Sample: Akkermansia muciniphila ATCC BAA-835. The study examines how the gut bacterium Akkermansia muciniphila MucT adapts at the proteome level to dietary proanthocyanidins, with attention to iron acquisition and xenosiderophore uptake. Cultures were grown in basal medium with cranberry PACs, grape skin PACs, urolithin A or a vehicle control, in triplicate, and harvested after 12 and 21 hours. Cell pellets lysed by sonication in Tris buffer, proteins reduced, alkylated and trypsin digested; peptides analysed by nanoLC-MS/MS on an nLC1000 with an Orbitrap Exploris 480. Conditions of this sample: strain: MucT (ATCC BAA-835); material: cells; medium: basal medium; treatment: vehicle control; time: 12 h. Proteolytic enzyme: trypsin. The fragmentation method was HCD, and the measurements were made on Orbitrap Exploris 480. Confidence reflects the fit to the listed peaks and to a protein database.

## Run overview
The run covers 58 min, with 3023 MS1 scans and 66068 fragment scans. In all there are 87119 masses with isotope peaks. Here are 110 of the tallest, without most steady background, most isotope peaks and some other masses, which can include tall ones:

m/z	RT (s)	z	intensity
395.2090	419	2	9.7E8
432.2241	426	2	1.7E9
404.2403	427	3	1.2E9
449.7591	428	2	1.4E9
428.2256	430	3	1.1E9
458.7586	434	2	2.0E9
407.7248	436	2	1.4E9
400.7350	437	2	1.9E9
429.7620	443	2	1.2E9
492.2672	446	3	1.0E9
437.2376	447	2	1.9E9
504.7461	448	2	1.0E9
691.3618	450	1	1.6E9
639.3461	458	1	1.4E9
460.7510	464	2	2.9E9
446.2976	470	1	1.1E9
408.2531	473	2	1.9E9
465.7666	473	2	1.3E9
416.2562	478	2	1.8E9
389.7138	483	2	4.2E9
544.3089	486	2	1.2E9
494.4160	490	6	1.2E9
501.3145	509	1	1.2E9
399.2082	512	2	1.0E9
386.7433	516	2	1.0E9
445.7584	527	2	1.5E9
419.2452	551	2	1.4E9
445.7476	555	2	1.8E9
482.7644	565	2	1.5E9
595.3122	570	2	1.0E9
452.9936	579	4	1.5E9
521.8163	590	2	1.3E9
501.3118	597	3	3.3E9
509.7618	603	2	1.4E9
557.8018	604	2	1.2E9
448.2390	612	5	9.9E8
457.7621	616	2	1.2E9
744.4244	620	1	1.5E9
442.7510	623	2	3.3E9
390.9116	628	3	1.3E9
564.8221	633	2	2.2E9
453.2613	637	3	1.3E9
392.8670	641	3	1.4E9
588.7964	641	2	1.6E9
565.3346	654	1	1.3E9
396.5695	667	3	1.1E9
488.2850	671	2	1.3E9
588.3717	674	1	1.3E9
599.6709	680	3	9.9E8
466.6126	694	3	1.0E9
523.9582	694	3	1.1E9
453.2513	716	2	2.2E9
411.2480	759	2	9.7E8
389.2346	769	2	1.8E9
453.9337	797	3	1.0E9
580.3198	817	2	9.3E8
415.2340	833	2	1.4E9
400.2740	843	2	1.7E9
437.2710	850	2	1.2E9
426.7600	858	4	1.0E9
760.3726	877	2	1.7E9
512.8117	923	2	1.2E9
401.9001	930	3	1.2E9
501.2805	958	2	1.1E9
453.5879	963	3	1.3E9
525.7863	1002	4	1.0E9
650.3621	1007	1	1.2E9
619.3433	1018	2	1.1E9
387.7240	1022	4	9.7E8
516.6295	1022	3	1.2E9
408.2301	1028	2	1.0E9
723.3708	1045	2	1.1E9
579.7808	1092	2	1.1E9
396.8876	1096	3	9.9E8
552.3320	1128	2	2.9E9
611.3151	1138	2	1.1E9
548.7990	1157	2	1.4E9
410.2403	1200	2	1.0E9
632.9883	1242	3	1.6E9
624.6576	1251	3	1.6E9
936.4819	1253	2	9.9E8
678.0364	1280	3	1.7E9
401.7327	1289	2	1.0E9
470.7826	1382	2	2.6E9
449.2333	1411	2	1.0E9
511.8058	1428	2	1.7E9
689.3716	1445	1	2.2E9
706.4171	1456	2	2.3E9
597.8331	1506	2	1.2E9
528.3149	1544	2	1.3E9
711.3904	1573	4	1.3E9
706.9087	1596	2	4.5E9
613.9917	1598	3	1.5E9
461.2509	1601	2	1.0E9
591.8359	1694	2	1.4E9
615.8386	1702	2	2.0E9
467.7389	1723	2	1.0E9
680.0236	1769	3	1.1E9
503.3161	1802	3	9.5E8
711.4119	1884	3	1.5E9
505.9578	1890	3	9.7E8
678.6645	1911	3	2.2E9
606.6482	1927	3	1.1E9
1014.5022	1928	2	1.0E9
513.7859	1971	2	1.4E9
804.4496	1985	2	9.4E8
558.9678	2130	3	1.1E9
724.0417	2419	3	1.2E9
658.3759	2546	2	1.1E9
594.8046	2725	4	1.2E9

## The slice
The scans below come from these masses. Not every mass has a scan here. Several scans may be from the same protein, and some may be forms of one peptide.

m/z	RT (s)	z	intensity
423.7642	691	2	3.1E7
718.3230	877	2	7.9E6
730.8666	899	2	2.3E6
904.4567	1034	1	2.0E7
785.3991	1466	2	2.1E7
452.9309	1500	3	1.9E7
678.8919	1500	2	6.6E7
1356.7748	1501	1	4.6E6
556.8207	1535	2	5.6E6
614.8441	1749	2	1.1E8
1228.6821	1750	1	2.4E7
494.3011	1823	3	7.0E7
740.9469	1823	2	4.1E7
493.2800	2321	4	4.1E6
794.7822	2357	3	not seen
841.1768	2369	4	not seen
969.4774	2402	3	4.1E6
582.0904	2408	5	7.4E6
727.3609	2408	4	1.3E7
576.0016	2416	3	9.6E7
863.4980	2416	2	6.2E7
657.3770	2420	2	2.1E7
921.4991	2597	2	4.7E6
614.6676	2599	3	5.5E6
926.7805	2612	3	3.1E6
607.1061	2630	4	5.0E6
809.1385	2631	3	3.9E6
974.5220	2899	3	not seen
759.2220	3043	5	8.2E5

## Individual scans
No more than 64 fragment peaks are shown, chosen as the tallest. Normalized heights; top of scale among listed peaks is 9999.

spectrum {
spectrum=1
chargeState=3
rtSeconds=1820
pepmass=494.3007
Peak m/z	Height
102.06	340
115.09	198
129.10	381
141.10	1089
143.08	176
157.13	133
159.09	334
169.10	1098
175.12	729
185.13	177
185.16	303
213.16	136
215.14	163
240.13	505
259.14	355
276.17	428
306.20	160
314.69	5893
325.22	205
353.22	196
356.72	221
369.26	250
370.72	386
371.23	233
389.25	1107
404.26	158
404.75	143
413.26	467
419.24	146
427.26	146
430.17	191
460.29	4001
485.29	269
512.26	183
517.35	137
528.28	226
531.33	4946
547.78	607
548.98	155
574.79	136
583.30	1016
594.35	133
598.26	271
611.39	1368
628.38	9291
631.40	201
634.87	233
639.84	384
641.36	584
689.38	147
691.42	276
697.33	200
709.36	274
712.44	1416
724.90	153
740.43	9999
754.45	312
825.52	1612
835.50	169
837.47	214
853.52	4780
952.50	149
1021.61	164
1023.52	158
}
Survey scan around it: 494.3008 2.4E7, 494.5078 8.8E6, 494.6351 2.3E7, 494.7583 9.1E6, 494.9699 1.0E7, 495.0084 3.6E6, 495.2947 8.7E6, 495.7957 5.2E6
Ion assignments: 175.12 -> y1, 276.17 -> y2, 389.25 -> y3, 460.29 -> y4, 531.33 -> y5, 628.38 -> y6, 314.69 -> y6^2+, 634.87 -> y11^2+, 691.42 -> y12^2+, 213.16 -> b2, 369.26 -> b3, 611.39 -> b5, 306.20 -> b5^2+, 740.43 -> b6, 370.72 -> b6^2+, 853.52 -> b7, 427.26 -> b7^2+, 1021.61 -> b9, 259.14 -> y2-NH3, 835.50 -> b7-H2O, 185.16 -> a2, 712.44 -> a6, 825.52 -> a7, 115.09 -> internal-AA-CO, 141.10 -> internal-PA-CO, 143.08 -> internal-AA, 157.13 -> internal-AI-CO, 169.10 -> internal-PA, 185.13 -> internal-AI, 215.14 -> internal-IT, 240.13 -> internal-PAA, 353.22 -> internal-LPAA, 102.06 -> imm E
Assignment: VLRIEELPAAITR
Reliability: firm, 99%
Could also be: nothing close
Protein: Acetolactate synthase (Amuc_1650, B2UM25)
Further peaks fit a co-eluting peptide: QDWPAVIAAADKYRENK (4+, m/z 494.51): 430.17 -> b3, 598.26 -> b5, 697.33 -> b6, 709.36 -> y5, 1023.52 -> b10

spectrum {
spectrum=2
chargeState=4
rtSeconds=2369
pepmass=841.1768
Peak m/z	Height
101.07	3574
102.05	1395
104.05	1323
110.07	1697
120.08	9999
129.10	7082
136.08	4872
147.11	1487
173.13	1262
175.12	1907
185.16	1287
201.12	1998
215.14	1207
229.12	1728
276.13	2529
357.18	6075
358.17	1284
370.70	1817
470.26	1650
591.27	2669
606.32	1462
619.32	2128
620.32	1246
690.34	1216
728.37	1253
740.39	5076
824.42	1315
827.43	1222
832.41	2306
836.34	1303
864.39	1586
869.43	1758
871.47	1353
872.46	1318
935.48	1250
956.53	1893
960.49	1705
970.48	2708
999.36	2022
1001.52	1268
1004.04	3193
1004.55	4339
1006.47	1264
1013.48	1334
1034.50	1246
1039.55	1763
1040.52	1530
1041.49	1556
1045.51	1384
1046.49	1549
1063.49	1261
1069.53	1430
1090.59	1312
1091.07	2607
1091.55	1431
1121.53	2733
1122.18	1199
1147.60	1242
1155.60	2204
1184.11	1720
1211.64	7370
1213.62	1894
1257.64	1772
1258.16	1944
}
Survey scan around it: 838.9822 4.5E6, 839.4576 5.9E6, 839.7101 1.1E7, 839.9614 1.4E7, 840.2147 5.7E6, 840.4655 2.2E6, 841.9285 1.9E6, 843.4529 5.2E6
Ion assignments: 175.12 -> y1, 740.39 -> y6, 370.70 -> y6^2+, 869.43 -> y7, 970.48 -> y8, 1004.04 -> y17^2+, 1155.60 -> y20^2+, 1184.11 -> y21^2+, 1257.64 -> y22^2+, 276.13 -> b3, 101.07 -> a2, 102.05 -> imm E, 104.05 -> imm M, 110.07 -> imm H, 120.08 -> imm F, 136.08 -> imm Y, 1004.55 -> y17^2+ iso1
Assignment: GAFQETDVFGMTAPIVKHSYLVTEPEELPR
Reliability: good, 90%
Could also be: nothing close
Protein: Acetolactate synthase (Amuc_1650, B2UM25)

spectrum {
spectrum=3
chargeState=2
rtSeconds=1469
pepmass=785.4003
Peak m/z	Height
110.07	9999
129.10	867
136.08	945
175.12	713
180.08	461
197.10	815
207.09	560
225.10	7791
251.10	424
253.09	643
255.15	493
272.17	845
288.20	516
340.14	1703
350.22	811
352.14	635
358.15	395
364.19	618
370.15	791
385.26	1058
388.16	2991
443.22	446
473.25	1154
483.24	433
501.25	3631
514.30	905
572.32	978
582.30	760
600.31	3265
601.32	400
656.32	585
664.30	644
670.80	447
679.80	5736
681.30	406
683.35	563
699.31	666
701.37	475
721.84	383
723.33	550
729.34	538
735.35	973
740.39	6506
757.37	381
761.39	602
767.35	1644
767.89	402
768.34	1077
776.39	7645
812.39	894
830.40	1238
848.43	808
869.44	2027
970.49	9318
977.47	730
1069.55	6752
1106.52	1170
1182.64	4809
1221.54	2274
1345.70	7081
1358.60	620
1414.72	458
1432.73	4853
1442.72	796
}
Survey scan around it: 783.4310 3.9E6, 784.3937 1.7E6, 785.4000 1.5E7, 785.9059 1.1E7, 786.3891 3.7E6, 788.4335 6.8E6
Relative to scan 2, this peptide measures about 1791.89 Da lighter. Recurring here: scan 2's y1, y6, y7 and y8.
Ion assignments: 175.12 -> y1, 272.17 -> y2, 385.26 -> y3, 514.30 -> y4, 740.39 -> y6, 869.44 -> y7, 970.49 -> y8, 1069.55 -> y9, 1182.64 -> y10, 1345.70 -> y11, 1432.73 -> y12, 225.10 -> b2, 388.16 -> b3, 501.25 -> b4, 600.31 -> b5, 701.37 -> b6, 830.40 -> b7, 255.15 -> y2-NH3, 1414.72 -> y12-H2O, 207.09 -> b2-H2O, 370.15 -> b3-H2O, 483.24 -> b4-H2O, 582.30 -> b5-H2O, 683.35 -> b6-H2O, 812.39 -> b7-H2O, 197.10 -> a2, 473.25 -> a4, 572.32 -> a5, 776.39 -> p-H2O^2+, 251.10 -> internal-SY, 364.19 -> internal-SYL, 110.07 -> imm H, 136.08 -> imm Y
Assignment: HSYLVTEPEELPR
Reliability: firm, 99%
Could also be: nothing close
Protein: Acetolactate synthase (Amuc_1650, B2UM25)

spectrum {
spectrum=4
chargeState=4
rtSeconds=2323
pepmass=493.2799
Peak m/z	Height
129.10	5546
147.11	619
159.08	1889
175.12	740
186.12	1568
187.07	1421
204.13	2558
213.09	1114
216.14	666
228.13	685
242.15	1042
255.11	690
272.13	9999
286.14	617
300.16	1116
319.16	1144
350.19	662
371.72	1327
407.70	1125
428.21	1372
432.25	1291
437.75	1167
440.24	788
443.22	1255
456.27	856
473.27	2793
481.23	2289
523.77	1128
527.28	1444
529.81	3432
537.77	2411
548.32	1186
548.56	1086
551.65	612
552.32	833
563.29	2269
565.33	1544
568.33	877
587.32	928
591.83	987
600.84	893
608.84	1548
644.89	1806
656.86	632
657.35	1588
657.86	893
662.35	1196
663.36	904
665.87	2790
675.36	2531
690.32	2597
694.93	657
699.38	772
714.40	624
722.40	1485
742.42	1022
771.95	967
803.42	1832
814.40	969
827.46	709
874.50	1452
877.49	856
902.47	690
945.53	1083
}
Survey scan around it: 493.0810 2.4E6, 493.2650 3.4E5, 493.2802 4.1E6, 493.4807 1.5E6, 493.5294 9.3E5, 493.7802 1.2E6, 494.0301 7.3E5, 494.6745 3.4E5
Ion assignments: 147.11 -> y1, 432.25 -> y3, 675.36 -> y5, 874.50 -> y7, 437.75 -> y7^2+, 945.53 -> y8, 473.27 -> y8^2+, 529.81 -> y9^2+, 565.33 -> y10^2+, 608.84 -> y11^2+, 665.87 -> y12^2+, 722.40 -> y13^2+, 771.95 -> y14^2+, 187.07 -> b2, 300.16 -> b3, 428.21 -> b4, 527.28 -> b5, 129.10 -> y1-H2O, 657.35 -> y5-H2O, 656.86 -> y12-H2O^2+, 827.46 -> y15-NH3^2+, 159.08 -> a2
Assignment: DALQVLNSALAAKGWERK
Reliability: good, 90%
Could also be: nothing close
Protein: Acetolactate synthase (Amuc_1650, B2UM25)

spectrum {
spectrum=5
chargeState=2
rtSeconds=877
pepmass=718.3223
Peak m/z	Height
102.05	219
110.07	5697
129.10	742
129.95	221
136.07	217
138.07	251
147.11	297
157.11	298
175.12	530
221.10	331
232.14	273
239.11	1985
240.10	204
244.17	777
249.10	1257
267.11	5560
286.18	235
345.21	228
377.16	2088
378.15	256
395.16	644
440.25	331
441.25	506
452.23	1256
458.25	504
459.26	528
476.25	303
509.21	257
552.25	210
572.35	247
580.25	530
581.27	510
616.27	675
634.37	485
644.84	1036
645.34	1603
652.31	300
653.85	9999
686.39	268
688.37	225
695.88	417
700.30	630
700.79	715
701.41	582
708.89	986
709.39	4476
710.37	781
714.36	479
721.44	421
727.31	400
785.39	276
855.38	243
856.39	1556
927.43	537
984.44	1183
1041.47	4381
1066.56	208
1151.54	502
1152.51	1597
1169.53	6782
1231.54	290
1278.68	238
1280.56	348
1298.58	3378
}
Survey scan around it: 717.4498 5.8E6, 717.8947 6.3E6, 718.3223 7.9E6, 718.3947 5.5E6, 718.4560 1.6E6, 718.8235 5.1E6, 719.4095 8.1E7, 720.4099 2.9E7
Ion assignments: 175.12 -> y1, 232.14 -> y2, 452.23 -> y4, 581.27 -> y5, 652.31 -> y6, 856.39 -> y8, 927.43 -> y9, 984.44 -> y10, 1041.47 -> y11, 1169.53 -> y12, 1298.58 -> y13, 267.11 -> b2, 395.16 -> b3, 509.21 -> b5, 580.25 -> b6, 727.31 -> b7, 855.38 -> b9, 157.11 -> y1-H2O, 1152.51 -> y12-NH3, 1280.56 -> y13-H2O, 249.10 -> b2-H2O, 377.16 -> b3-H2O, 239.11 -> a2, 552.25 -> a6, 102.05 -> imm E, 110.07 -> imm H, 136.07 -> imm Y
Assignment: HEQGGAFGAEGYGR
Reliability: firm, 99%
Could also be: nothing close
Protein: Acetolactate synthase (Amuc_1650, B2UM25)
Further peaks fit a co-eluting peptide: RGSGINEAFTVRK (2+, m/z 717.89): 147.11 -> y1, 714.36 -> b7, 721.44 -> y6, 785.39 -> b8, 1278.68 -> y12

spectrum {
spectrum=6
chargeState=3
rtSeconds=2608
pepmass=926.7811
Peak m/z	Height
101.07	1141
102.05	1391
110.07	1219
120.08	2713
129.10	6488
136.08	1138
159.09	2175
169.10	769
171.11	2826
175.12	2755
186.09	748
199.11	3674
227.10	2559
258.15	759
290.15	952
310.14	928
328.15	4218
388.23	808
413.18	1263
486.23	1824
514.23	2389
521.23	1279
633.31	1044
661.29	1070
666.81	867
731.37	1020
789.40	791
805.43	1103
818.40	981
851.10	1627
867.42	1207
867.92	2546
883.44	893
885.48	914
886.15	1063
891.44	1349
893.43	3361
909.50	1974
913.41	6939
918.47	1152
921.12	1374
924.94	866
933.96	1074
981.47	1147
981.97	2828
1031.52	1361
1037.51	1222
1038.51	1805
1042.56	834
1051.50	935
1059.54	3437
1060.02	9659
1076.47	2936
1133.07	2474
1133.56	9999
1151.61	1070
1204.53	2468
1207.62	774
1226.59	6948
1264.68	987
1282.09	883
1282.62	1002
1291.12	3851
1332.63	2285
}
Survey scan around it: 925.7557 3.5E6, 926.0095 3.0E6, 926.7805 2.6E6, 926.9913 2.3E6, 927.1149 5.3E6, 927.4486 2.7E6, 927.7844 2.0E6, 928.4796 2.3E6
Ion assignments: 175.12 -> y1, 290.15 -> y2, 913.41 -> y7, 1076.47 -> y8, 1204.53 -> y9, 1332.63 -> y10, 666.81 -> y10^2+, 867.42 -> y13^2+, 981.47 -> y15^2+, 199.11 -> b2, 328.15 -> b3, 514.23 -> b4, 661.29 -> b5, 1282.09 -> y20-NH3^2+, 310.14 -> b3-H2O, 171.11 -> a2, 486.23 -> a4, 633.31 -> a5, 413.18 -> internal-PEW, 101.07 -> imm Q, 102.05 -> imm E, 120.08 -> imm F, 136.08 -> imm Y, 159.09 -> imm W
Assignment: TPEWFGVIDSWKKQYPFSYEDR
Reliability: firm, 99%
Could also be: nothing close
Protein: Acetolactate synthase (Amuc_1650, B2UM25)

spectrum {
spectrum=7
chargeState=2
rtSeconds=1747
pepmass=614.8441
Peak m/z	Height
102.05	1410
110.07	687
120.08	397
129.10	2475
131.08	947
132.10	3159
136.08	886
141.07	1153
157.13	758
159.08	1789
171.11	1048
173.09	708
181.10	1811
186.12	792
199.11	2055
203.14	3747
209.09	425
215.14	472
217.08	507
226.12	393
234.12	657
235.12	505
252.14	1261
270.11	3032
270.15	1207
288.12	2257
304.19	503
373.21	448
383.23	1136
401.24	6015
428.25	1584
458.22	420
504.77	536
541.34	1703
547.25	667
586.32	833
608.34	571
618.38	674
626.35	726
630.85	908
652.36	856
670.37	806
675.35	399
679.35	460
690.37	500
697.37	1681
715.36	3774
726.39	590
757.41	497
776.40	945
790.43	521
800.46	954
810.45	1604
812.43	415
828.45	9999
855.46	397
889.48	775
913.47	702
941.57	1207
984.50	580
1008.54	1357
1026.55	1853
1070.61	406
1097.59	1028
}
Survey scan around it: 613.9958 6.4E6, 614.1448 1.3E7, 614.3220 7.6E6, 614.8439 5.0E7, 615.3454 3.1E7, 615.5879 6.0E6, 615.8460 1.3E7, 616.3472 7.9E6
Ion assignments: 132.10 -> y1, 203.14 -> y2, 304.19 -> y3, 401.24 -> y4, 941.57 -> y9, 1070.61 -> y10, 159.08 -> b2, 288.12 -> b3, 458.22 -> b5, 586.32 -> b6, 715.36 -> b7, 828.45 -> b8, 1026.55 -> b10, 1097.59 -> b11, 383.23 -> y4-H2O, 141.07 -> b2-H2O, 270.11 -> b3-H2O, 1008.54 -> b10-H2O, 504.77 -> b10-H2O^2+, 131.08 -> a2, 171.11 -> internal-LG, 173.09 -> internal-TA, 181.10 -> internal-PT-H2O, 186.12 -> internal-GK, 199.11 -> internal-PT, 217.08 -> internal-SE, 252.14 -> internal-PTA-H2O, 270.15 -> internal-PTA, 428.25 -> internal-ELGK, 102.05 -> imm E
Assignment: ASELGKEIPTAL
Reliability: firm, 99%
Could also be: nothing close
Protein: Acetolactate synthase (Amuc_1650, B2UM25)

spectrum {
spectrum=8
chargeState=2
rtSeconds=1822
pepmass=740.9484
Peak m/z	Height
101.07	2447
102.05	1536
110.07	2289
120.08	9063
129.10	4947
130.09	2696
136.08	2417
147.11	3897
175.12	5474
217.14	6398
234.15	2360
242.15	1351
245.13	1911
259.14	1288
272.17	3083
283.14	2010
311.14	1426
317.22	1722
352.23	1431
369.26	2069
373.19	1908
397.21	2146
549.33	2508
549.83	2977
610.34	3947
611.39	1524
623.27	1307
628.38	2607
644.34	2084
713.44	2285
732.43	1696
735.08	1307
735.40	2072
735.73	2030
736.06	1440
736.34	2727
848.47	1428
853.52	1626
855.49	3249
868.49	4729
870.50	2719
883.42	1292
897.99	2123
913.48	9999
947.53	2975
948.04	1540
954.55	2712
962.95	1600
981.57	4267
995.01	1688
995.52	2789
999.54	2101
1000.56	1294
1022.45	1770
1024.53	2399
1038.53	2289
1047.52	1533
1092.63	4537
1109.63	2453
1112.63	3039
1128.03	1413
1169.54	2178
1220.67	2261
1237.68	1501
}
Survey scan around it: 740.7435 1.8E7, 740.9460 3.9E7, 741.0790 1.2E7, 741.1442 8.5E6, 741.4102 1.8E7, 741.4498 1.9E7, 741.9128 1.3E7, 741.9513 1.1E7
Same neutral mass as scan 1, at another charge and at about the same time. Recurring here: scan 1's b3, b5, b7, y1 and y6.
Ion assignments: 175.12 -> y1, 628.38 -> y6, 870.50 -> y8, 999.54 -> y9, 1112.63 -> y10, 369.26 -> b3, 611.39 -> b5, 853.52 -> b7, 1092.63 -> b10, 259.14 -> y2-NH3, 352.23 -> b3-NH3, 732.43 -> p-NH3^2+, 102.05 -> imm E
Assignment: VLRIEELPAAITR
Reliability: firm, 99%
Could also be: nothing close
Protein: Acetolactate synthase (Amuc_1650, B2UM25)
Further peaks fit a co-eluting peptide: RAPIFVGGGVVFGPRPCDYSK (3+, m/z 741.39): 147.11 -> y1, 234.15 -> y2, 397.21 -> y3, 855.49 -> b9, 954.55 -> b10, 1169.54 -> y10

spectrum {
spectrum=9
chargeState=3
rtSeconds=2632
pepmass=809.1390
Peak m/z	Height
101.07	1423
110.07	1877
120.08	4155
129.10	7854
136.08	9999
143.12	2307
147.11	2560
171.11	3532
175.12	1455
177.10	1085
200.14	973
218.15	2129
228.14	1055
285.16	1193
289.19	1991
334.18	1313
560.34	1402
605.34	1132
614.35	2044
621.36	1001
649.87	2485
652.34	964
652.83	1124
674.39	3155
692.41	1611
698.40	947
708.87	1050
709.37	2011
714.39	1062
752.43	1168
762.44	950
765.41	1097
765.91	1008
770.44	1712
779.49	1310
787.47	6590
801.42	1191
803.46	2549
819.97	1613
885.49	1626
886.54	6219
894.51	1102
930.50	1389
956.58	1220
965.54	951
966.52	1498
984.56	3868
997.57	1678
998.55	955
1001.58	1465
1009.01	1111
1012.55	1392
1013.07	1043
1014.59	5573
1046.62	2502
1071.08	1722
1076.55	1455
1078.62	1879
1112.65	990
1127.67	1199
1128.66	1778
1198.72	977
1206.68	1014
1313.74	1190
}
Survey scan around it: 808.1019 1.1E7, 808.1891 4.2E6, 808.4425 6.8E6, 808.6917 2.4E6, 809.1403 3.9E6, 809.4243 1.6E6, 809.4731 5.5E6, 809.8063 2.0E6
Ion assignments: 147.11 -> y1, 218.15 -> y2, 289.19 -> y3, 560.34 -> y6, 674.39 -> y7, 787.47 -> y8, 886.54 -> y9, 1014.59 -> y10, 1127.67 -> y11, 1198.72 -> y12, 1313.74 -> y13, 1046.62 -> y20^2+, 752.43 -> y21^3+, 171.11 -> b2, 334.18 -> b3, 885.49 -> b8, 984.56 -> b9, 1112.65 -> b10, 614.35 -> b11^2+, 649.87 -> b12^2+, 770.44 -> b14^2+, 819.97 -> b15^2+, 1012.55 -> b19^2+, 129.10 -> y1-H2O, 200.14 -> y2-H2O, 997.57 -> y10-NH3, 762.44 -> y15-NH3^2+, 605.34 -> b11-H2O^2+, 143.12 -> a2, 803.46 -> p-NH3^3+, 228.14 -> internal-QV, 285.16 -> internal-ANV, 101.07 -> imm Q, 136.08 -> imm Y
Assignment: VAYPIRANVKDALQVLNSALAAK
Reliability: firm, 99%
Could also be: nothing close
Protein: Acetolactate synthase (Amuc_1650, B2UM25)

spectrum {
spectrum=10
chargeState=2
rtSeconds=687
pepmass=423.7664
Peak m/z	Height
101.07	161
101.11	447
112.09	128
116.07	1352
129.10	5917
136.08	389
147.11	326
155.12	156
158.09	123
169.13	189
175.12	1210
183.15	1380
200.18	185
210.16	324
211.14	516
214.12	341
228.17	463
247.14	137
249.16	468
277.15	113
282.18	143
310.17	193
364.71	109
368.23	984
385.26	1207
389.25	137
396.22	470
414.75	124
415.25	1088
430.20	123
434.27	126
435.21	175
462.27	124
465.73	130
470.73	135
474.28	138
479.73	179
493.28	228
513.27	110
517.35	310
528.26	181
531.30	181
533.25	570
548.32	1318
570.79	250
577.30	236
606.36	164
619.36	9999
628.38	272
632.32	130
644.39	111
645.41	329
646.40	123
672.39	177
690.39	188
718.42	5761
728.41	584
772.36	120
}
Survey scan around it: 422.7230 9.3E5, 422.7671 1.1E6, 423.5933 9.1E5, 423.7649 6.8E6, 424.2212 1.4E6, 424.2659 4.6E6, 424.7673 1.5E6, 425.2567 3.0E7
Ion assignments: 175.12 -> y1, 385.26 -> y3, 548.32 -> y4, 619.36 -> y5, 718.42 -> y6, 228.17 -> b2, 462.27 -> b4, 158.09 -> y1-NH3, 368.23 -> y3-NH3, 531.30 -> y4-NH3, 210.16 -> b2-H2O, 211.14 -> b2-NH3, 282.18 -> b3-NH3, 101.11 -> a1, 200.18 -> a2, 434.27 -> a4, 415.25 -> p-NH3^2+, 112.09 -> imm R-NH3, 136.08 -> imm Y
Assignment: KVAYPIR
Reliability: firm, 99%
Could also be: nothing close
Protein: Acetolactate synthase (Amuc_1650, B2UM25)

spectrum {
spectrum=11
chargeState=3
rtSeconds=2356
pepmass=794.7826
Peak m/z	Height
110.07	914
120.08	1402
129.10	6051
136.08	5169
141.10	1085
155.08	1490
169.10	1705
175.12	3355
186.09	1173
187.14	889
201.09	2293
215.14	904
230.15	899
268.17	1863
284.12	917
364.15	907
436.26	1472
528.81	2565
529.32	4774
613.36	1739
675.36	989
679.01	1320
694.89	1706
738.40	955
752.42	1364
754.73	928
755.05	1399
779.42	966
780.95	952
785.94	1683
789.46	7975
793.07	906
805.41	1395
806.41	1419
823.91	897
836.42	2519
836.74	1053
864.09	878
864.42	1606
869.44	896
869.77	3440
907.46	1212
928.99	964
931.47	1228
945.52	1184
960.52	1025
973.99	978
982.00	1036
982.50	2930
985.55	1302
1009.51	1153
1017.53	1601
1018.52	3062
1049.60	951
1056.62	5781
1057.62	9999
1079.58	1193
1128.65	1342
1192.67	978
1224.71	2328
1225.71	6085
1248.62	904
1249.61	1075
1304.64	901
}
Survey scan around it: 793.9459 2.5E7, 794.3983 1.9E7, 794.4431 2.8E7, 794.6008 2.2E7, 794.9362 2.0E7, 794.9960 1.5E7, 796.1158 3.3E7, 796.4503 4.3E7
Ion assignments: 675.36 -> y5, 985.55 -> y18^2+, 1049.60 -> y19^2+, 186.09 -> b2, 129.10 -> y1-H2O
Assignment: ANVKDALQVLNSALAAKGWERK
Reliability: tentative, 60%
Could also be: nothing close
Protein: Acetolactate synthase (Amuc_1650, B2UM25), if the peptide is right
Further peaks fit a co-eluting peptide: EAYPAPGIPVIFSAR (2+, m/z 794.43): 175.12 -> y1, 201.09 -> b2, 364.15 -> b3, 789.46 -> y7, 1056.62 -> y10, 1224.71 -> y12

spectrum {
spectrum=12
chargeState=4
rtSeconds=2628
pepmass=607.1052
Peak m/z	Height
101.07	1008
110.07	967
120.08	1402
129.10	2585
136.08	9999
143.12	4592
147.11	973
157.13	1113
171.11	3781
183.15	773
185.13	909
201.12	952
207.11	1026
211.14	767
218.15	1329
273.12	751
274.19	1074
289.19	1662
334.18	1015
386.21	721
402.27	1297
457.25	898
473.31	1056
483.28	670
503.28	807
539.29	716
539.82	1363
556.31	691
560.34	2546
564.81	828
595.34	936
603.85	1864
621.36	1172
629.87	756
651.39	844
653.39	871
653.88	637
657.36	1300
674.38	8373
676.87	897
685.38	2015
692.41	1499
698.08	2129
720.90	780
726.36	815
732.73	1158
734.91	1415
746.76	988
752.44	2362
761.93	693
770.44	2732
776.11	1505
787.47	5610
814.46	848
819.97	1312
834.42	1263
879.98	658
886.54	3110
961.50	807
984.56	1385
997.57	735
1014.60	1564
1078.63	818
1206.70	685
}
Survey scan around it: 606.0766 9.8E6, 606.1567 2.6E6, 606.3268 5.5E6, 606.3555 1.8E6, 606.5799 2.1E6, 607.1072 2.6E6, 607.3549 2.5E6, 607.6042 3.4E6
The same neutral mass as scan 9, at another charge and at about the same time. Shared peaks include that scan's y2, y3, y6, y7, y8, y9, y10 and y21^3+.
Ion assignments: 147.11 -> y1, 218.15 -> y2, 289.19 -> y3, 402.27 -> y4, 473.31 -> y5, 560.34 -> y6, 674.38 -> y7, 787.47 -> y8, 886.54 -> y9, 1014.60 -> y10, 698.08 -> y20^3+, 752.44 -> y21^3+, 776.11 -> y22^3+, 171.11 -> b2, 334.18 -> b3, 984.56 -> b9, 770.44 -> b14^2+, 819.97 -> b15^2+, 129.10 -> y1-H2O, 201.12 -> y2-NH3, 997.57 -> y10-NH3, 761.93 -> b14-NH3^2+, 143.12 -> a2, 157.13 -> internal-AL-CO, 183.15 -> internal-PI-CO, 185.13 -> internal-AL, 211.14 -> internal-PI, 273.12 -> internal-NSA, 651.39 -> internal-PIRANV, 101.07 -> imm Q, 136.08 -> imm Y
Assignment: VAYPIRANVKDALQVLNSALAAK
Reliability: firm, 99%
Could also be: nothing close
Protein: Acetolactate synthase (Amuc_1650, B2UM25)

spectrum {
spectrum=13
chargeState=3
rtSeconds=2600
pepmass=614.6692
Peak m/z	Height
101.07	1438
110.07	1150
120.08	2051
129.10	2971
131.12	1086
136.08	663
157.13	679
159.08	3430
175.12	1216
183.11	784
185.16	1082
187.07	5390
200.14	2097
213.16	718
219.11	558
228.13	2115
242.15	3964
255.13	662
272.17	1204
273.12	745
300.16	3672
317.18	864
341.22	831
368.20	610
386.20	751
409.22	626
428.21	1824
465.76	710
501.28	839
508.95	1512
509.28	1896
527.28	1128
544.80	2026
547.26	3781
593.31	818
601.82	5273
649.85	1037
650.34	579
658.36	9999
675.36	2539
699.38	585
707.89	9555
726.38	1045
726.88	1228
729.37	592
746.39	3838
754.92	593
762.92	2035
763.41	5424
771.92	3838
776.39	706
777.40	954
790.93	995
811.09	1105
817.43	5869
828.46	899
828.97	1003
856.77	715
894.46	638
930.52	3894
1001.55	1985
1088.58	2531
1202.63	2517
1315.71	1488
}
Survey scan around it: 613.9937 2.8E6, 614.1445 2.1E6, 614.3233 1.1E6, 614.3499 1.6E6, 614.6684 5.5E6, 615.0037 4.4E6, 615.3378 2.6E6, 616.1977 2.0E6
Relative to scan 4, this peptide measures about 128.10 Da lighter. Recurring here: scan 4's b2, b3, b4 and b5. Shifted by that mass, divided by the ion's charge: that scan's y5 to 547.26 (y4 here), y7 to 746.39 (y6 here), y8 to 817.43 (y7 here), y8^2+ to 409.22 (y7^2+ here), y9^2+ to 465.76 (y8^2+ here).
Ion assignments: 175.12 -> y1, 547.26 -> y4, 675.36 -> y5, 746.39 -> y6, 817.43 -> y7, 409.22 -> y7^2+, 930.52 -> y8, 465.76 -> y8^2+, 1001.55 -> y9, 501.28 -> y9^2+, 1088.58 -> y10, 544.80 -> y10^2+, 1202.63 -> y11, 601.82 -> y11^2+, 1315.71 -> y12, 658.36 -> y12^2+, 707.89 -> y13^2+, 771.92 -> y14^2+, 828.46 -> y15^2+, 187.07 -> b2, 300.16 -> b3, 428.21 -> b4, 527.28 -> b5, 729.37 -> y6-NH3, 593.31 -> y11-NH3^2+, 649.85 -> y12-NH3^2+, 699.38 -> y13-NH3^2+, 762.92 -> y14-H2O^2+, 763.41 -> y14-NH3^2+, 894.46 -> b9-H2O, 159.08 -> a2, 185.16 -> internal-VL-CO, 200.14 -> internal-AK, 213.16 -> internal-VL, 228.13 -> internal-QV, 242.15 -> internal-LQ, 273.12 -> internal-NSA, 386.20 -> internal-LNSA, 101.07 -> imm Q, 828.97 -> y15^2+ iso1
Assignment: DALQVLNSALAAKGWER
Reliability: firm, 99%
Could also be: nothing close
Protein: Acetolactate synthase (Amuc_1650, B2UM25)

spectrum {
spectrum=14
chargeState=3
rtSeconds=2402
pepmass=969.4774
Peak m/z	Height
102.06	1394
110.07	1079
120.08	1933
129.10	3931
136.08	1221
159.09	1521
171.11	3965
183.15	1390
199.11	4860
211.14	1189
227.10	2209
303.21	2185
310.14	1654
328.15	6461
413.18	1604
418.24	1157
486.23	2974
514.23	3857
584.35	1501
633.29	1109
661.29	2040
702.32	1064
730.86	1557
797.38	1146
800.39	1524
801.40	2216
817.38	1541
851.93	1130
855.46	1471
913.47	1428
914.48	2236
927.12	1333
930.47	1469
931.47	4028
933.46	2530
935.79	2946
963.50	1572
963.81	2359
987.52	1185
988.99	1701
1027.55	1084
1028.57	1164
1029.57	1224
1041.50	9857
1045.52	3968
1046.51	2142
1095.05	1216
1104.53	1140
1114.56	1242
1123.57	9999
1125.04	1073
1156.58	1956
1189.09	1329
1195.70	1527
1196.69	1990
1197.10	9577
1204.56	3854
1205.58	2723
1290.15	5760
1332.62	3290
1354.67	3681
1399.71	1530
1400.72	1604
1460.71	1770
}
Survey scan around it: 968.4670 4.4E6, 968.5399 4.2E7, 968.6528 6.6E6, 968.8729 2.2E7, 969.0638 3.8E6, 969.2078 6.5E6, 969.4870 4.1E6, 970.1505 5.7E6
Relative to scan 6, this peptide measures about 128.09 Da heavier. Recurring here: scan 6's b2, b3, b4 and b5. Moved by the same mass: that scan's y1 to 303.21 (y2 here), y2 to 418.24 (y3 here), y7 to 1041.50 (y8 here), y8 to 1204.56 (y9 here), y9 to 1332.62 (y10 here).
Ion assignments: 303.21 -> y2, 418.24 -> y3, 797.38 -> y6, 1041.50 -> y8, 1204.56 -> y9, 1332.62 -> y10, 1460.71 -> y11, 730.86 -> y11^2+, 931.47 -> y14^2+, 988.99 -> y15^2+, 1045.52 -> y16^2+, 1095.05 -> y17^2+, 1123.57 -> y18^2+, 1197.10 -> y19^2+, 1290.15 -> y20^2+, 1354.67 -> y21^2+, 935.79 -> y22^3+, 199.11 -> b2, 328.15 -> b3, 514.23 -> b4, 661.29 -> b5, 817.38 -> b7, 930.47 -> b8, 851.93 -> b14^2+, 933.46 -> b15^2+, 129.10 -> y1-H2O, 1114.56 -> y18-H2O^2+, 310.14 -> b3-H2O, 1046.51 -> b17-H2O^2+, 171.11 -> a2, 486.23 -> a4, 227.10 -> internal-PE, 413.18 -> internal-PEW, 102.06 -> imm E, 120.08 -> imm F, 136.08 -> imm Y, 159.09 -> imm W
Assignment: TPEWFGVIDSWKKQYPFSYEDRK
Reliability: firm, 99%
Could also be: nothing close
Protein: Acetolactate synthase (Amuc_1650, B2UM25)

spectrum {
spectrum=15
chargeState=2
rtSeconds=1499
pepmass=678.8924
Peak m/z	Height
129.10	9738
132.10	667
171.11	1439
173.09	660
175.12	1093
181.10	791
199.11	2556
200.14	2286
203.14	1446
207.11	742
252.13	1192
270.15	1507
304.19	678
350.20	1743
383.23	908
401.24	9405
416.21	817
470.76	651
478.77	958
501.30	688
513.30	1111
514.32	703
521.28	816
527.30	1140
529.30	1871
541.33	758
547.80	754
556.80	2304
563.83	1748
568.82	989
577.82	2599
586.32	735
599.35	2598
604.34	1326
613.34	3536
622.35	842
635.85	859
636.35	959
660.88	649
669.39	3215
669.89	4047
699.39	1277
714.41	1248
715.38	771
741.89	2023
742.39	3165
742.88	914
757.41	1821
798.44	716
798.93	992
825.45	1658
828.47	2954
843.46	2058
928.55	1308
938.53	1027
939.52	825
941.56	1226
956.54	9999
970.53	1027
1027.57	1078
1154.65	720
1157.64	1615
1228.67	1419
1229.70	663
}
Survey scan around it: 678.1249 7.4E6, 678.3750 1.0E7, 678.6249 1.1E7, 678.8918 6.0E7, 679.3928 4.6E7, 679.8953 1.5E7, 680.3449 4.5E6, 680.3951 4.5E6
Compared with scan 7, this peptide measures about 128.10 Da heavier. Recurring here: scan 7's y1, y2, y3, y4 and y9. Shifted by that mass: that scan's b3 to 416.21 (b4 here), b5 to 586.32 (b6 here), b6 to 714.41 (b7 here), b7 to 843.46 (b8 here), b8 to 956.54 (b9 here).
Ion assignments: 132.10 -> y1, 203.14 -> y2, 304.19 -> y3, 401.24 -> y4, 514.32 -> y5, 828.47 -> y8, 941.56 -> y9, 1157.64 -> y11, 1228.67 -> y12, 200.14 -> b2, 416.21 -> b4, 529.30 -> b5, 586.32 -> b6, 714.41 -> b7, 843.46 -> b8, 956.54 -> b9, 478.77 -> b9^2+, 527.30 -> b10^2+, 1154.65 -> b11, 577.82 -> b11^2+, 613.34 -> b12^2+, 383.23 -> y4-H2O, 270.15 -> b3-NH3, 825.45 -> b8-H2O, 938.53 -> b9-H2O, 939.52 -> b9-NH3, 568.82 -> b11-H2O^2+, 604.34 -> b12-H2O^2+, 501.30 -> a5, 928.55 -> a9, 669.89 -> p-H2O^2+, 171.11 -> internal-LG, 173.09 -> internal-TA, 181.10 -> internal-PT-H2O, 199.11 -> internal-PT
Assignment: KASELGKEIPTAL
Reliability: firm, 99%
Could also be: nothing close
Protein: Acetolactate synthase (Amuc_1650, B2UM25)

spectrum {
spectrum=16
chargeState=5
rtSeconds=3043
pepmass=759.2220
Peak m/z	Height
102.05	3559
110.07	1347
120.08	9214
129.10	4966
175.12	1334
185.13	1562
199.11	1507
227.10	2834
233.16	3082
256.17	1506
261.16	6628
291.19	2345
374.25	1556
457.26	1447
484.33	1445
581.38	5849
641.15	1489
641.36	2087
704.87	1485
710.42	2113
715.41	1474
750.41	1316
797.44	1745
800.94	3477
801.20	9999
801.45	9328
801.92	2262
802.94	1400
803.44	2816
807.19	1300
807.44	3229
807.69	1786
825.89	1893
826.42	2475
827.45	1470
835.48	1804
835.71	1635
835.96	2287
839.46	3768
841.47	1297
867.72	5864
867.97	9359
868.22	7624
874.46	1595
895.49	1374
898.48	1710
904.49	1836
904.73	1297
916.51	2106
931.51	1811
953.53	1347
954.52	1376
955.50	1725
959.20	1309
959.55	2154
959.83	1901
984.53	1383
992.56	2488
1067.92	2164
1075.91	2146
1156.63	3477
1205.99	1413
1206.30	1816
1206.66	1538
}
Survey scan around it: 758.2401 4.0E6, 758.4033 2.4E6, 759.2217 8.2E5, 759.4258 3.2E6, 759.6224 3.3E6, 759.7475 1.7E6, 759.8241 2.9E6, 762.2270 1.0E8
Ion assignments: none
Assignment: no peptide assigned

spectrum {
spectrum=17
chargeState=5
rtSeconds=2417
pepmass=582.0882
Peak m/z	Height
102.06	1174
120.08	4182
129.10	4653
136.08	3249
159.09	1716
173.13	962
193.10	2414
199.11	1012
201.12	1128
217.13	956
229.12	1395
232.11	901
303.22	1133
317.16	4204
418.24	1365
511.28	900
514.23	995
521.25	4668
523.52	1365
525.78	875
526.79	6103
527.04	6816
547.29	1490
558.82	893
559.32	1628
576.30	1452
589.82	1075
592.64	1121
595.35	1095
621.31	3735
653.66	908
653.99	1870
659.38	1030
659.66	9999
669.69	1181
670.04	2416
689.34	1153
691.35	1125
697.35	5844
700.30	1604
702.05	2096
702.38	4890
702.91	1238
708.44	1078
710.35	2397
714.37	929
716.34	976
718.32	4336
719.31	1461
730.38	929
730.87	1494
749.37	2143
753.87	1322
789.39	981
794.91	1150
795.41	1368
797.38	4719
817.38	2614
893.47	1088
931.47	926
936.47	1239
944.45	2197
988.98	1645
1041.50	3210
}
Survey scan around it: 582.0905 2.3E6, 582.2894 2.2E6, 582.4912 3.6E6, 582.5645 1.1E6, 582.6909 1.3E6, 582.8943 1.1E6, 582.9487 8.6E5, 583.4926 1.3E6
Same neutral mass as scan 14, at another charge and at about the same time. Recurring here: that scan's b7, y2, y3, y6, y8, y11^2+, y14^2+ and y15^2+.
Ion assignments: 303.22 -> y2, 418.24 -> y3, 547.29 -> y4, 710.35 -> y5, 797.38 -> y6, 944.45 -> y7, 1041.50 -> y8, 521.25 -> y8^2+, 730.87 -> y11^2+, 794.91 -> y12^2+, 931.47 -> y14^2+, 621.31 -> y14^3+, 988.98 -> y15^2+, 659.66 -> y15^3+, 697.35 -> y16^3+, 730.38 -> y17^3+, 749.37 -> y18^3+, 199.11 -> b2, 514.23 -> b4, 718.32 -> b6, 817.38 -> b7, 129.10 -> y1-H2O, 700.30 -> b6-H2O, 789.39 -> a7, 201.12 -> internal-ID-CO, 229.12 -> internal-ID, 716.34 -> internal-PEWFGV, 102.06 -> imm E, 120.08 -> imm F, 136.08 -> imm Y, 159.09 -> imm W, 795.41 -> y12^2+ iso1
Assignment: TPEWFGVIDSWKKQYPFSYEDRK
Reliability: firm, 99%
Could also be: nothing close
Protein: Acetolactate synthase (Amuc_1650, B2UM25)

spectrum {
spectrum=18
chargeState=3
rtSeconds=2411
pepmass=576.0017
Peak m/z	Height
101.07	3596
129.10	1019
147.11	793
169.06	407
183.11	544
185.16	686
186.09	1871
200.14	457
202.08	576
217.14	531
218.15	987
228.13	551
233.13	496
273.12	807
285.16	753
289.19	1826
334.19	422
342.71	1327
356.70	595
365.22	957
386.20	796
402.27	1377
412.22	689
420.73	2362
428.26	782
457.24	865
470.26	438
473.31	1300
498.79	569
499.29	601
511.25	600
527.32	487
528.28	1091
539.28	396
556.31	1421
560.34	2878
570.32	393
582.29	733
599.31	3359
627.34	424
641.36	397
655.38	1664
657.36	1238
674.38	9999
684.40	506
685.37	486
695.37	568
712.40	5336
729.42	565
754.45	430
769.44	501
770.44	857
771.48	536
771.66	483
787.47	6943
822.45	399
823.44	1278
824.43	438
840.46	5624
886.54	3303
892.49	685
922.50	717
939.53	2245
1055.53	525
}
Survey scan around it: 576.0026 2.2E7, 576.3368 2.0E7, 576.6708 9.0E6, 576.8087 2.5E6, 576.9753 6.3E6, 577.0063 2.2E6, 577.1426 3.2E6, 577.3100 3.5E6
Compared with scan 12, this peptide measures about 699.41 Da lighter. Shared peaks include scan 12's y2, y3, y4, y5, y6, y7, y8 and y9. Shifted by that mass, divided by the ion's charge: scan 12's b9 to 285.16 (b3 here), b14^2+ to 420.73 (b8^2+ here), b15^2+ to 470.26 (b9^2+ here).
Ion assignments: 147.11 -> y1, 218.15 -> y2, 289.19 -> y3, 402.27 -> y4, 473.31 -> y5, 560.34 -> y6, 674.38 -> y7, 787.47 -> y8, 886.54 -> y9, 186.09 -> b2, 285.16 -> b3, 528.28 -> b5, 599.31 -> b6, 712.40 -> b7, 356.70 -> b7^2+, 840.46 -> b8, 420.73 -> b8^2+, 939.53 -> b9, 470.26 -> b9^2+, 627.34 -> b12^2+, 129.10 -> y1-H2O, 200.14 -> y2-H2O, 657.36 -> y7-NH3, 770.44 -> y8-NH3, 498.79 -> y10-H2O^2+, 499.29 -> y10-NH3^2+, 169.06 -> b2-NH3, 511.25 -> b5-NH3, 582.29 -> b6-NH3, 695.37 -> b7-NH3, 822.45 -> b8-H2O, 823.44 -> b8-NH3, 412.22 -> b8-NH3^2+, 922.50 -> b9-NH3, 684.40 -> a7, 570.32 -> p-NH3^3+, 202.08 -> internal-NS, 228.13 -> internal-QV, 273.12 -> internal-NSA, 457.24 -> internal-NVKD, 101.07 -> imm Q
Assignment: ANVKDALQVLNSALAAK
Reliability: firm, 99%
Could also be: nothing close
Protein: Acetolactate synthase (Amuc_1650, B2UM25)

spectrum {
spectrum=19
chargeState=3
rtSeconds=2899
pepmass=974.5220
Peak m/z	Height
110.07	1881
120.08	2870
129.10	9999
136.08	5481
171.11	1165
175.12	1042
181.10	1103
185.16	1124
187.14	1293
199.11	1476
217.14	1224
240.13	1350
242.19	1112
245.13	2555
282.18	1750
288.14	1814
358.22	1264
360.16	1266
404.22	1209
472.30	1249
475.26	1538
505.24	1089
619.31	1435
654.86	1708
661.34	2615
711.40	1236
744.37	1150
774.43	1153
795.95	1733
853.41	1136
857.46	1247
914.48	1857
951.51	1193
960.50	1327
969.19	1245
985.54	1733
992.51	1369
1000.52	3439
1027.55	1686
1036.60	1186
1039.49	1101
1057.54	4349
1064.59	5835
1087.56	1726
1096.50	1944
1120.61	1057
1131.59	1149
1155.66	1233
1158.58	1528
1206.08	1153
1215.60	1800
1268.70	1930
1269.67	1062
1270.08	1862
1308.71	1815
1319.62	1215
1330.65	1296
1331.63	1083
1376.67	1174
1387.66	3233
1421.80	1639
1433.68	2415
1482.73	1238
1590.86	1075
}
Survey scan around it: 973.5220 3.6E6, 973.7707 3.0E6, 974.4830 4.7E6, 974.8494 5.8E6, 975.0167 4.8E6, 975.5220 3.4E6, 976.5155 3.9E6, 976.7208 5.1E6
Ion assignments: none
Assignment: not identified

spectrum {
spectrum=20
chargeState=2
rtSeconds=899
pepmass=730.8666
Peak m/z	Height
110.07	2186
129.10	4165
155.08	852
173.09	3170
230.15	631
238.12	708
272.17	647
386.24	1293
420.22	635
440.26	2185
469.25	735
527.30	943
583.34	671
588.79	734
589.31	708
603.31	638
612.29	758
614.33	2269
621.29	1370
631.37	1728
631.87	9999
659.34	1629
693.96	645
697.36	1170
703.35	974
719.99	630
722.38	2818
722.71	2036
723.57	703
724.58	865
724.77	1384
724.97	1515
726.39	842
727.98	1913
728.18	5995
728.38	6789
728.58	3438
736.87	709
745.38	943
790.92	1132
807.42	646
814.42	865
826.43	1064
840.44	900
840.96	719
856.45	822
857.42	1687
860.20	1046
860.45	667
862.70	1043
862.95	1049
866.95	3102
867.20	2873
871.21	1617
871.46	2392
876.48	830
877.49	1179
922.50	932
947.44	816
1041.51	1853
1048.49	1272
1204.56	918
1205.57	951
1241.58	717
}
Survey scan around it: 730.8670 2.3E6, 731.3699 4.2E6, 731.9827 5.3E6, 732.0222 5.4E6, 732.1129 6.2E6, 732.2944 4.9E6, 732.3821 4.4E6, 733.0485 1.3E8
Ion assignments: 1041.51 -> y8, 1204.56 -> y9, 420.22 -> b3, 129.10 -> y1-H2O, 1205.57 -> y9 iso1
Assignment: KQYPFSYEDRK
Reliability: tentative, 60%
Could also be: nothing close
Protein: Acetolactate synthase (Amuc_1650, B2UM25), if the peptide is right
Further peaks fit a co-eluting peptide: TKSAAEAPVKPQTAAEVPGTEQDSSPAPR (4+, m/z 730.87): 230.15 -> b2, 272.17 -> y2, 440.26 -> y4, 527.30 -> y5, 614.33 -> y6, 659.34 -> b7, 857.42 -> y8, 1241.58 -> y12

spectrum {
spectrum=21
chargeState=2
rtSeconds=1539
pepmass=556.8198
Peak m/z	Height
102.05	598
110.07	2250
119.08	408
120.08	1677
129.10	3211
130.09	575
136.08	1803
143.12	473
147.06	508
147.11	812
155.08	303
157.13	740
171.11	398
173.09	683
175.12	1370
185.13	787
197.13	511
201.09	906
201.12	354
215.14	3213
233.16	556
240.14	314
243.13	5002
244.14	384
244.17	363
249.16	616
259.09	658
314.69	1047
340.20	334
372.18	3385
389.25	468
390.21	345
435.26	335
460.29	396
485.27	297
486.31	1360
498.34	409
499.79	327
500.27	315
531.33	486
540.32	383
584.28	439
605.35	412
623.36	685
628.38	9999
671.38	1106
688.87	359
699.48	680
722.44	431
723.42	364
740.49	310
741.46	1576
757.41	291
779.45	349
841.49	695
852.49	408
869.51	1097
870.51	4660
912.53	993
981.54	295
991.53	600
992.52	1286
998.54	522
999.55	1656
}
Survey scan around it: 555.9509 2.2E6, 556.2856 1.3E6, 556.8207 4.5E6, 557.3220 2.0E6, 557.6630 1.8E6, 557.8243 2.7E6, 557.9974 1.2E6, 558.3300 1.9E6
Against scan 1, this peptide measures about 368.26 Da lighter. The peaks in common include that scan's y1, y3, y4, y5, y6 and y6^2+. Shifted by that mass: that scan's b5 to 243.13 (b2 here), b6 to 372.18 (b3 here), b7 to 485.27 (b4 here).
Ion assignments: 175.12 -> y1, 389.25 -> y3, 460.29 -> y4, 531.33 -> y5, 628.38 -> y6, 314.69 -> y6^2+, 741.46 -> y7, 870.51 -> y8, 999.55 -> y9, 500.27 -> y9^2+, 243.13 -> b2, 372.18 -> b3, 485.27 -> b4, 852.49 -> y8-H2O, 981.54 -> y9-H2O, 215.14 -> a2, 157.13 -> internal-AI-CO, 185.13 -> internal-AI, 240.14 -> internal-PAA, 259.09 -> internal-EE, 102.05 -> imm E
Assignment: IEELPAAITR
Reliability: firm, 99%
Could also be: nothing close
Protein: Acetolactate synthase (Amuc_1650, B2UM25)

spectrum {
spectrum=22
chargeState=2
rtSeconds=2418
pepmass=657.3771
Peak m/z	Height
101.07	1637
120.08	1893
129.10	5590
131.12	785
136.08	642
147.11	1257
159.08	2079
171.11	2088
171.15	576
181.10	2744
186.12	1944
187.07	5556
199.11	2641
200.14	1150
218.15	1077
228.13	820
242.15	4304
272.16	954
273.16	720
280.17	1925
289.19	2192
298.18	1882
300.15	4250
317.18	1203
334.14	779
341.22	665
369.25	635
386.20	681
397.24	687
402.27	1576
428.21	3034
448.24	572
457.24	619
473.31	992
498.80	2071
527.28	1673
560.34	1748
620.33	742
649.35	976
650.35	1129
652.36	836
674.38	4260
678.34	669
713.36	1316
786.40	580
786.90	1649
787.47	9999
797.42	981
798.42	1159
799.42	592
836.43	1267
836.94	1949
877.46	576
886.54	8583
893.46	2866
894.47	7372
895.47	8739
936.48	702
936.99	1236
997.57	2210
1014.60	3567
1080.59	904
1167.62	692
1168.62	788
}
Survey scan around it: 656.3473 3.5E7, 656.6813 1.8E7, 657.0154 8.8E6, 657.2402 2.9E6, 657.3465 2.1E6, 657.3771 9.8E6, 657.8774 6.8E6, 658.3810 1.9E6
Compared with scan 18, this peptide measures about 412.24 Da lighter. Shared peaks include scan 18's y2, y3, y4, y5, y6, y7, y8 and y9. Moved by the same mass: scan 18's b6 to 187.07 (b2 here), b7 to 300.15 (b3 here), b8 to 428.21 (b4 here), b9 to 527.28 (b5 here).
Ion assignments: 147.11 -> y1, 218.15 -> y2, 289.19 -> y3, 402.27 -> y4, 473.31 -> y5, 560.34 -> y6, 674.38 -> y7, 787.47 -> y8, 886.54 -> y9, 1014.60 -> y10, 187.07 -> b2, 300.15 -> b3, 428.21 -> b4, 527.28 -> b5, 129.10 -> y1-H2O, 200.14 -> y2-H2O, 997.57 -> y10-NH3, 498.80 -> y10-H2O^2+, 894.47 -> b9-H2O, 159.08 -> a2, 272.16 -> a3, 228.13 -> internal-QV, 242.15 -> internal-LQ, 386.20 -> internal-LNSA, 101.07 -> imm Q
Assignment: DALQVLNSALAAK
Reliability: firm, 99%
Could also be: nothing close
Protein: Acetolactate synthase (Amuc_1650, B2UM25)

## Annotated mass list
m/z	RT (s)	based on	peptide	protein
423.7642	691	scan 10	KVAYPIR	Acetolactate synthase (B2UM25)
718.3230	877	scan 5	HEQGGAFGAEGYGR	Acetolactate synthase (B2UM25)
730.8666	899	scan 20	KQYPFSYEDRK (uncertain)	Acetolactate synthase (B2UM25), if the peptide is right
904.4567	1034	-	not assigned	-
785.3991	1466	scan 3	HSYLVTEPEELPR	Acetolactate synthase (B2UM25)
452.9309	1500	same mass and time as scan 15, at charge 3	KASELGKEIPTAL	Acetolactate synthase (B2UM25)
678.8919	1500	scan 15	KASELGKEIPTAL	Acetolactate synthase (B2UM25)
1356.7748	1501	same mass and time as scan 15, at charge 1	KASELGKEIPTAL	Acetolactate synthase (B2UM25)
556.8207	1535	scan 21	IEELPAAITR	Acetolactate synthase (B2UM25)
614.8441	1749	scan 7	ASELGKEIPTAL	Acetolactate synthase (B2UM25)
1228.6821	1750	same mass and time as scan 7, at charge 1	ASELGKEIPTAL	Acetolactate synthase (B2UM25)
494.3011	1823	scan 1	VLRIEELPAAITR	Acetolactate synthase (B2UM25)
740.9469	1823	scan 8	VLRIEELPAAITR	Acetolactate synthase (B2UM25)
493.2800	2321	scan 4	DALQVLNSALAAKGWERK	Acetolactate synthase (B2UM25)
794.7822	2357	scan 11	ANVKDALQVLNSALAAKGWERK (uncertain)	Acetolactate synthase (B2UM25), if the peptide is right
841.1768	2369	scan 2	GAFQETDVFGMTAPIVKHSYLVTEPEELPR	Acetolactate synthase (B2UM25)
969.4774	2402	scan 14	TPEWFGVIDSWKKQYPFSYEDRK	Acetolactate synthase (B2UM25)
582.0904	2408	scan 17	TPEWFGVIDSWKKQYPFSYEDRK	Acetolactate synthase (B2UM25)
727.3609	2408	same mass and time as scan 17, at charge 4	TPEWFGVIDSWKKQYPFSYEDRK	Acetolactate synthase (B2UM25)
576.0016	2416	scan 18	ANVKDALQVLNSALAAK	Acetolactate synthase (B2UM25)
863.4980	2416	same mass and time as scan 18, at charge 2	ANVKDALQVLNSALAAK	Acetolactate synthase (B2UM25)
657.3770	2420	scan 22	DALQVLNSALAAK	Acetolactate synthase (B2UM25)
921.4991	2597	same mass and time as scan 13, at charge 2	DALQVLNSALAAKGWER	Acetolactate synthase (B2UM25)
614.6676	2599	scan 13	DALQVLNSALAAKGWER	Acetolactate synthase (B2UM25)
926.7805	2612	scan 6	TPEWFGVIDSWKKQYPFSYEDR	Acetolactate synthase (B2UM25)
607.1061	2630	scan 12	VAYPIRANVKDALQVLNSALAAK	Acetolactate synthase (B2UM25)
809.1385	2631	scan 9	VAYPIRANVKDALQVLNSALAAK	Acetolactate synthase (B2UM25)
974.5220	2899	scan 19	not assigned	-
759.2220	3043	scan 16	not assigned	-

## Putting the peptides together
- Scans 1, 2, 3, 4, 5, 6, 7, 8, 9, 10, 12, 13, 14, 15, 17, 18, 21 and 22: 15 peptides of Acetolactate synthase (Amuc_1650, B2UM25). These scans cover residues 62-75, 123-152, 325-353, 360-382, 547-559 and 605-617 of its 617 residues. Scans 11 and 20 may belong here too.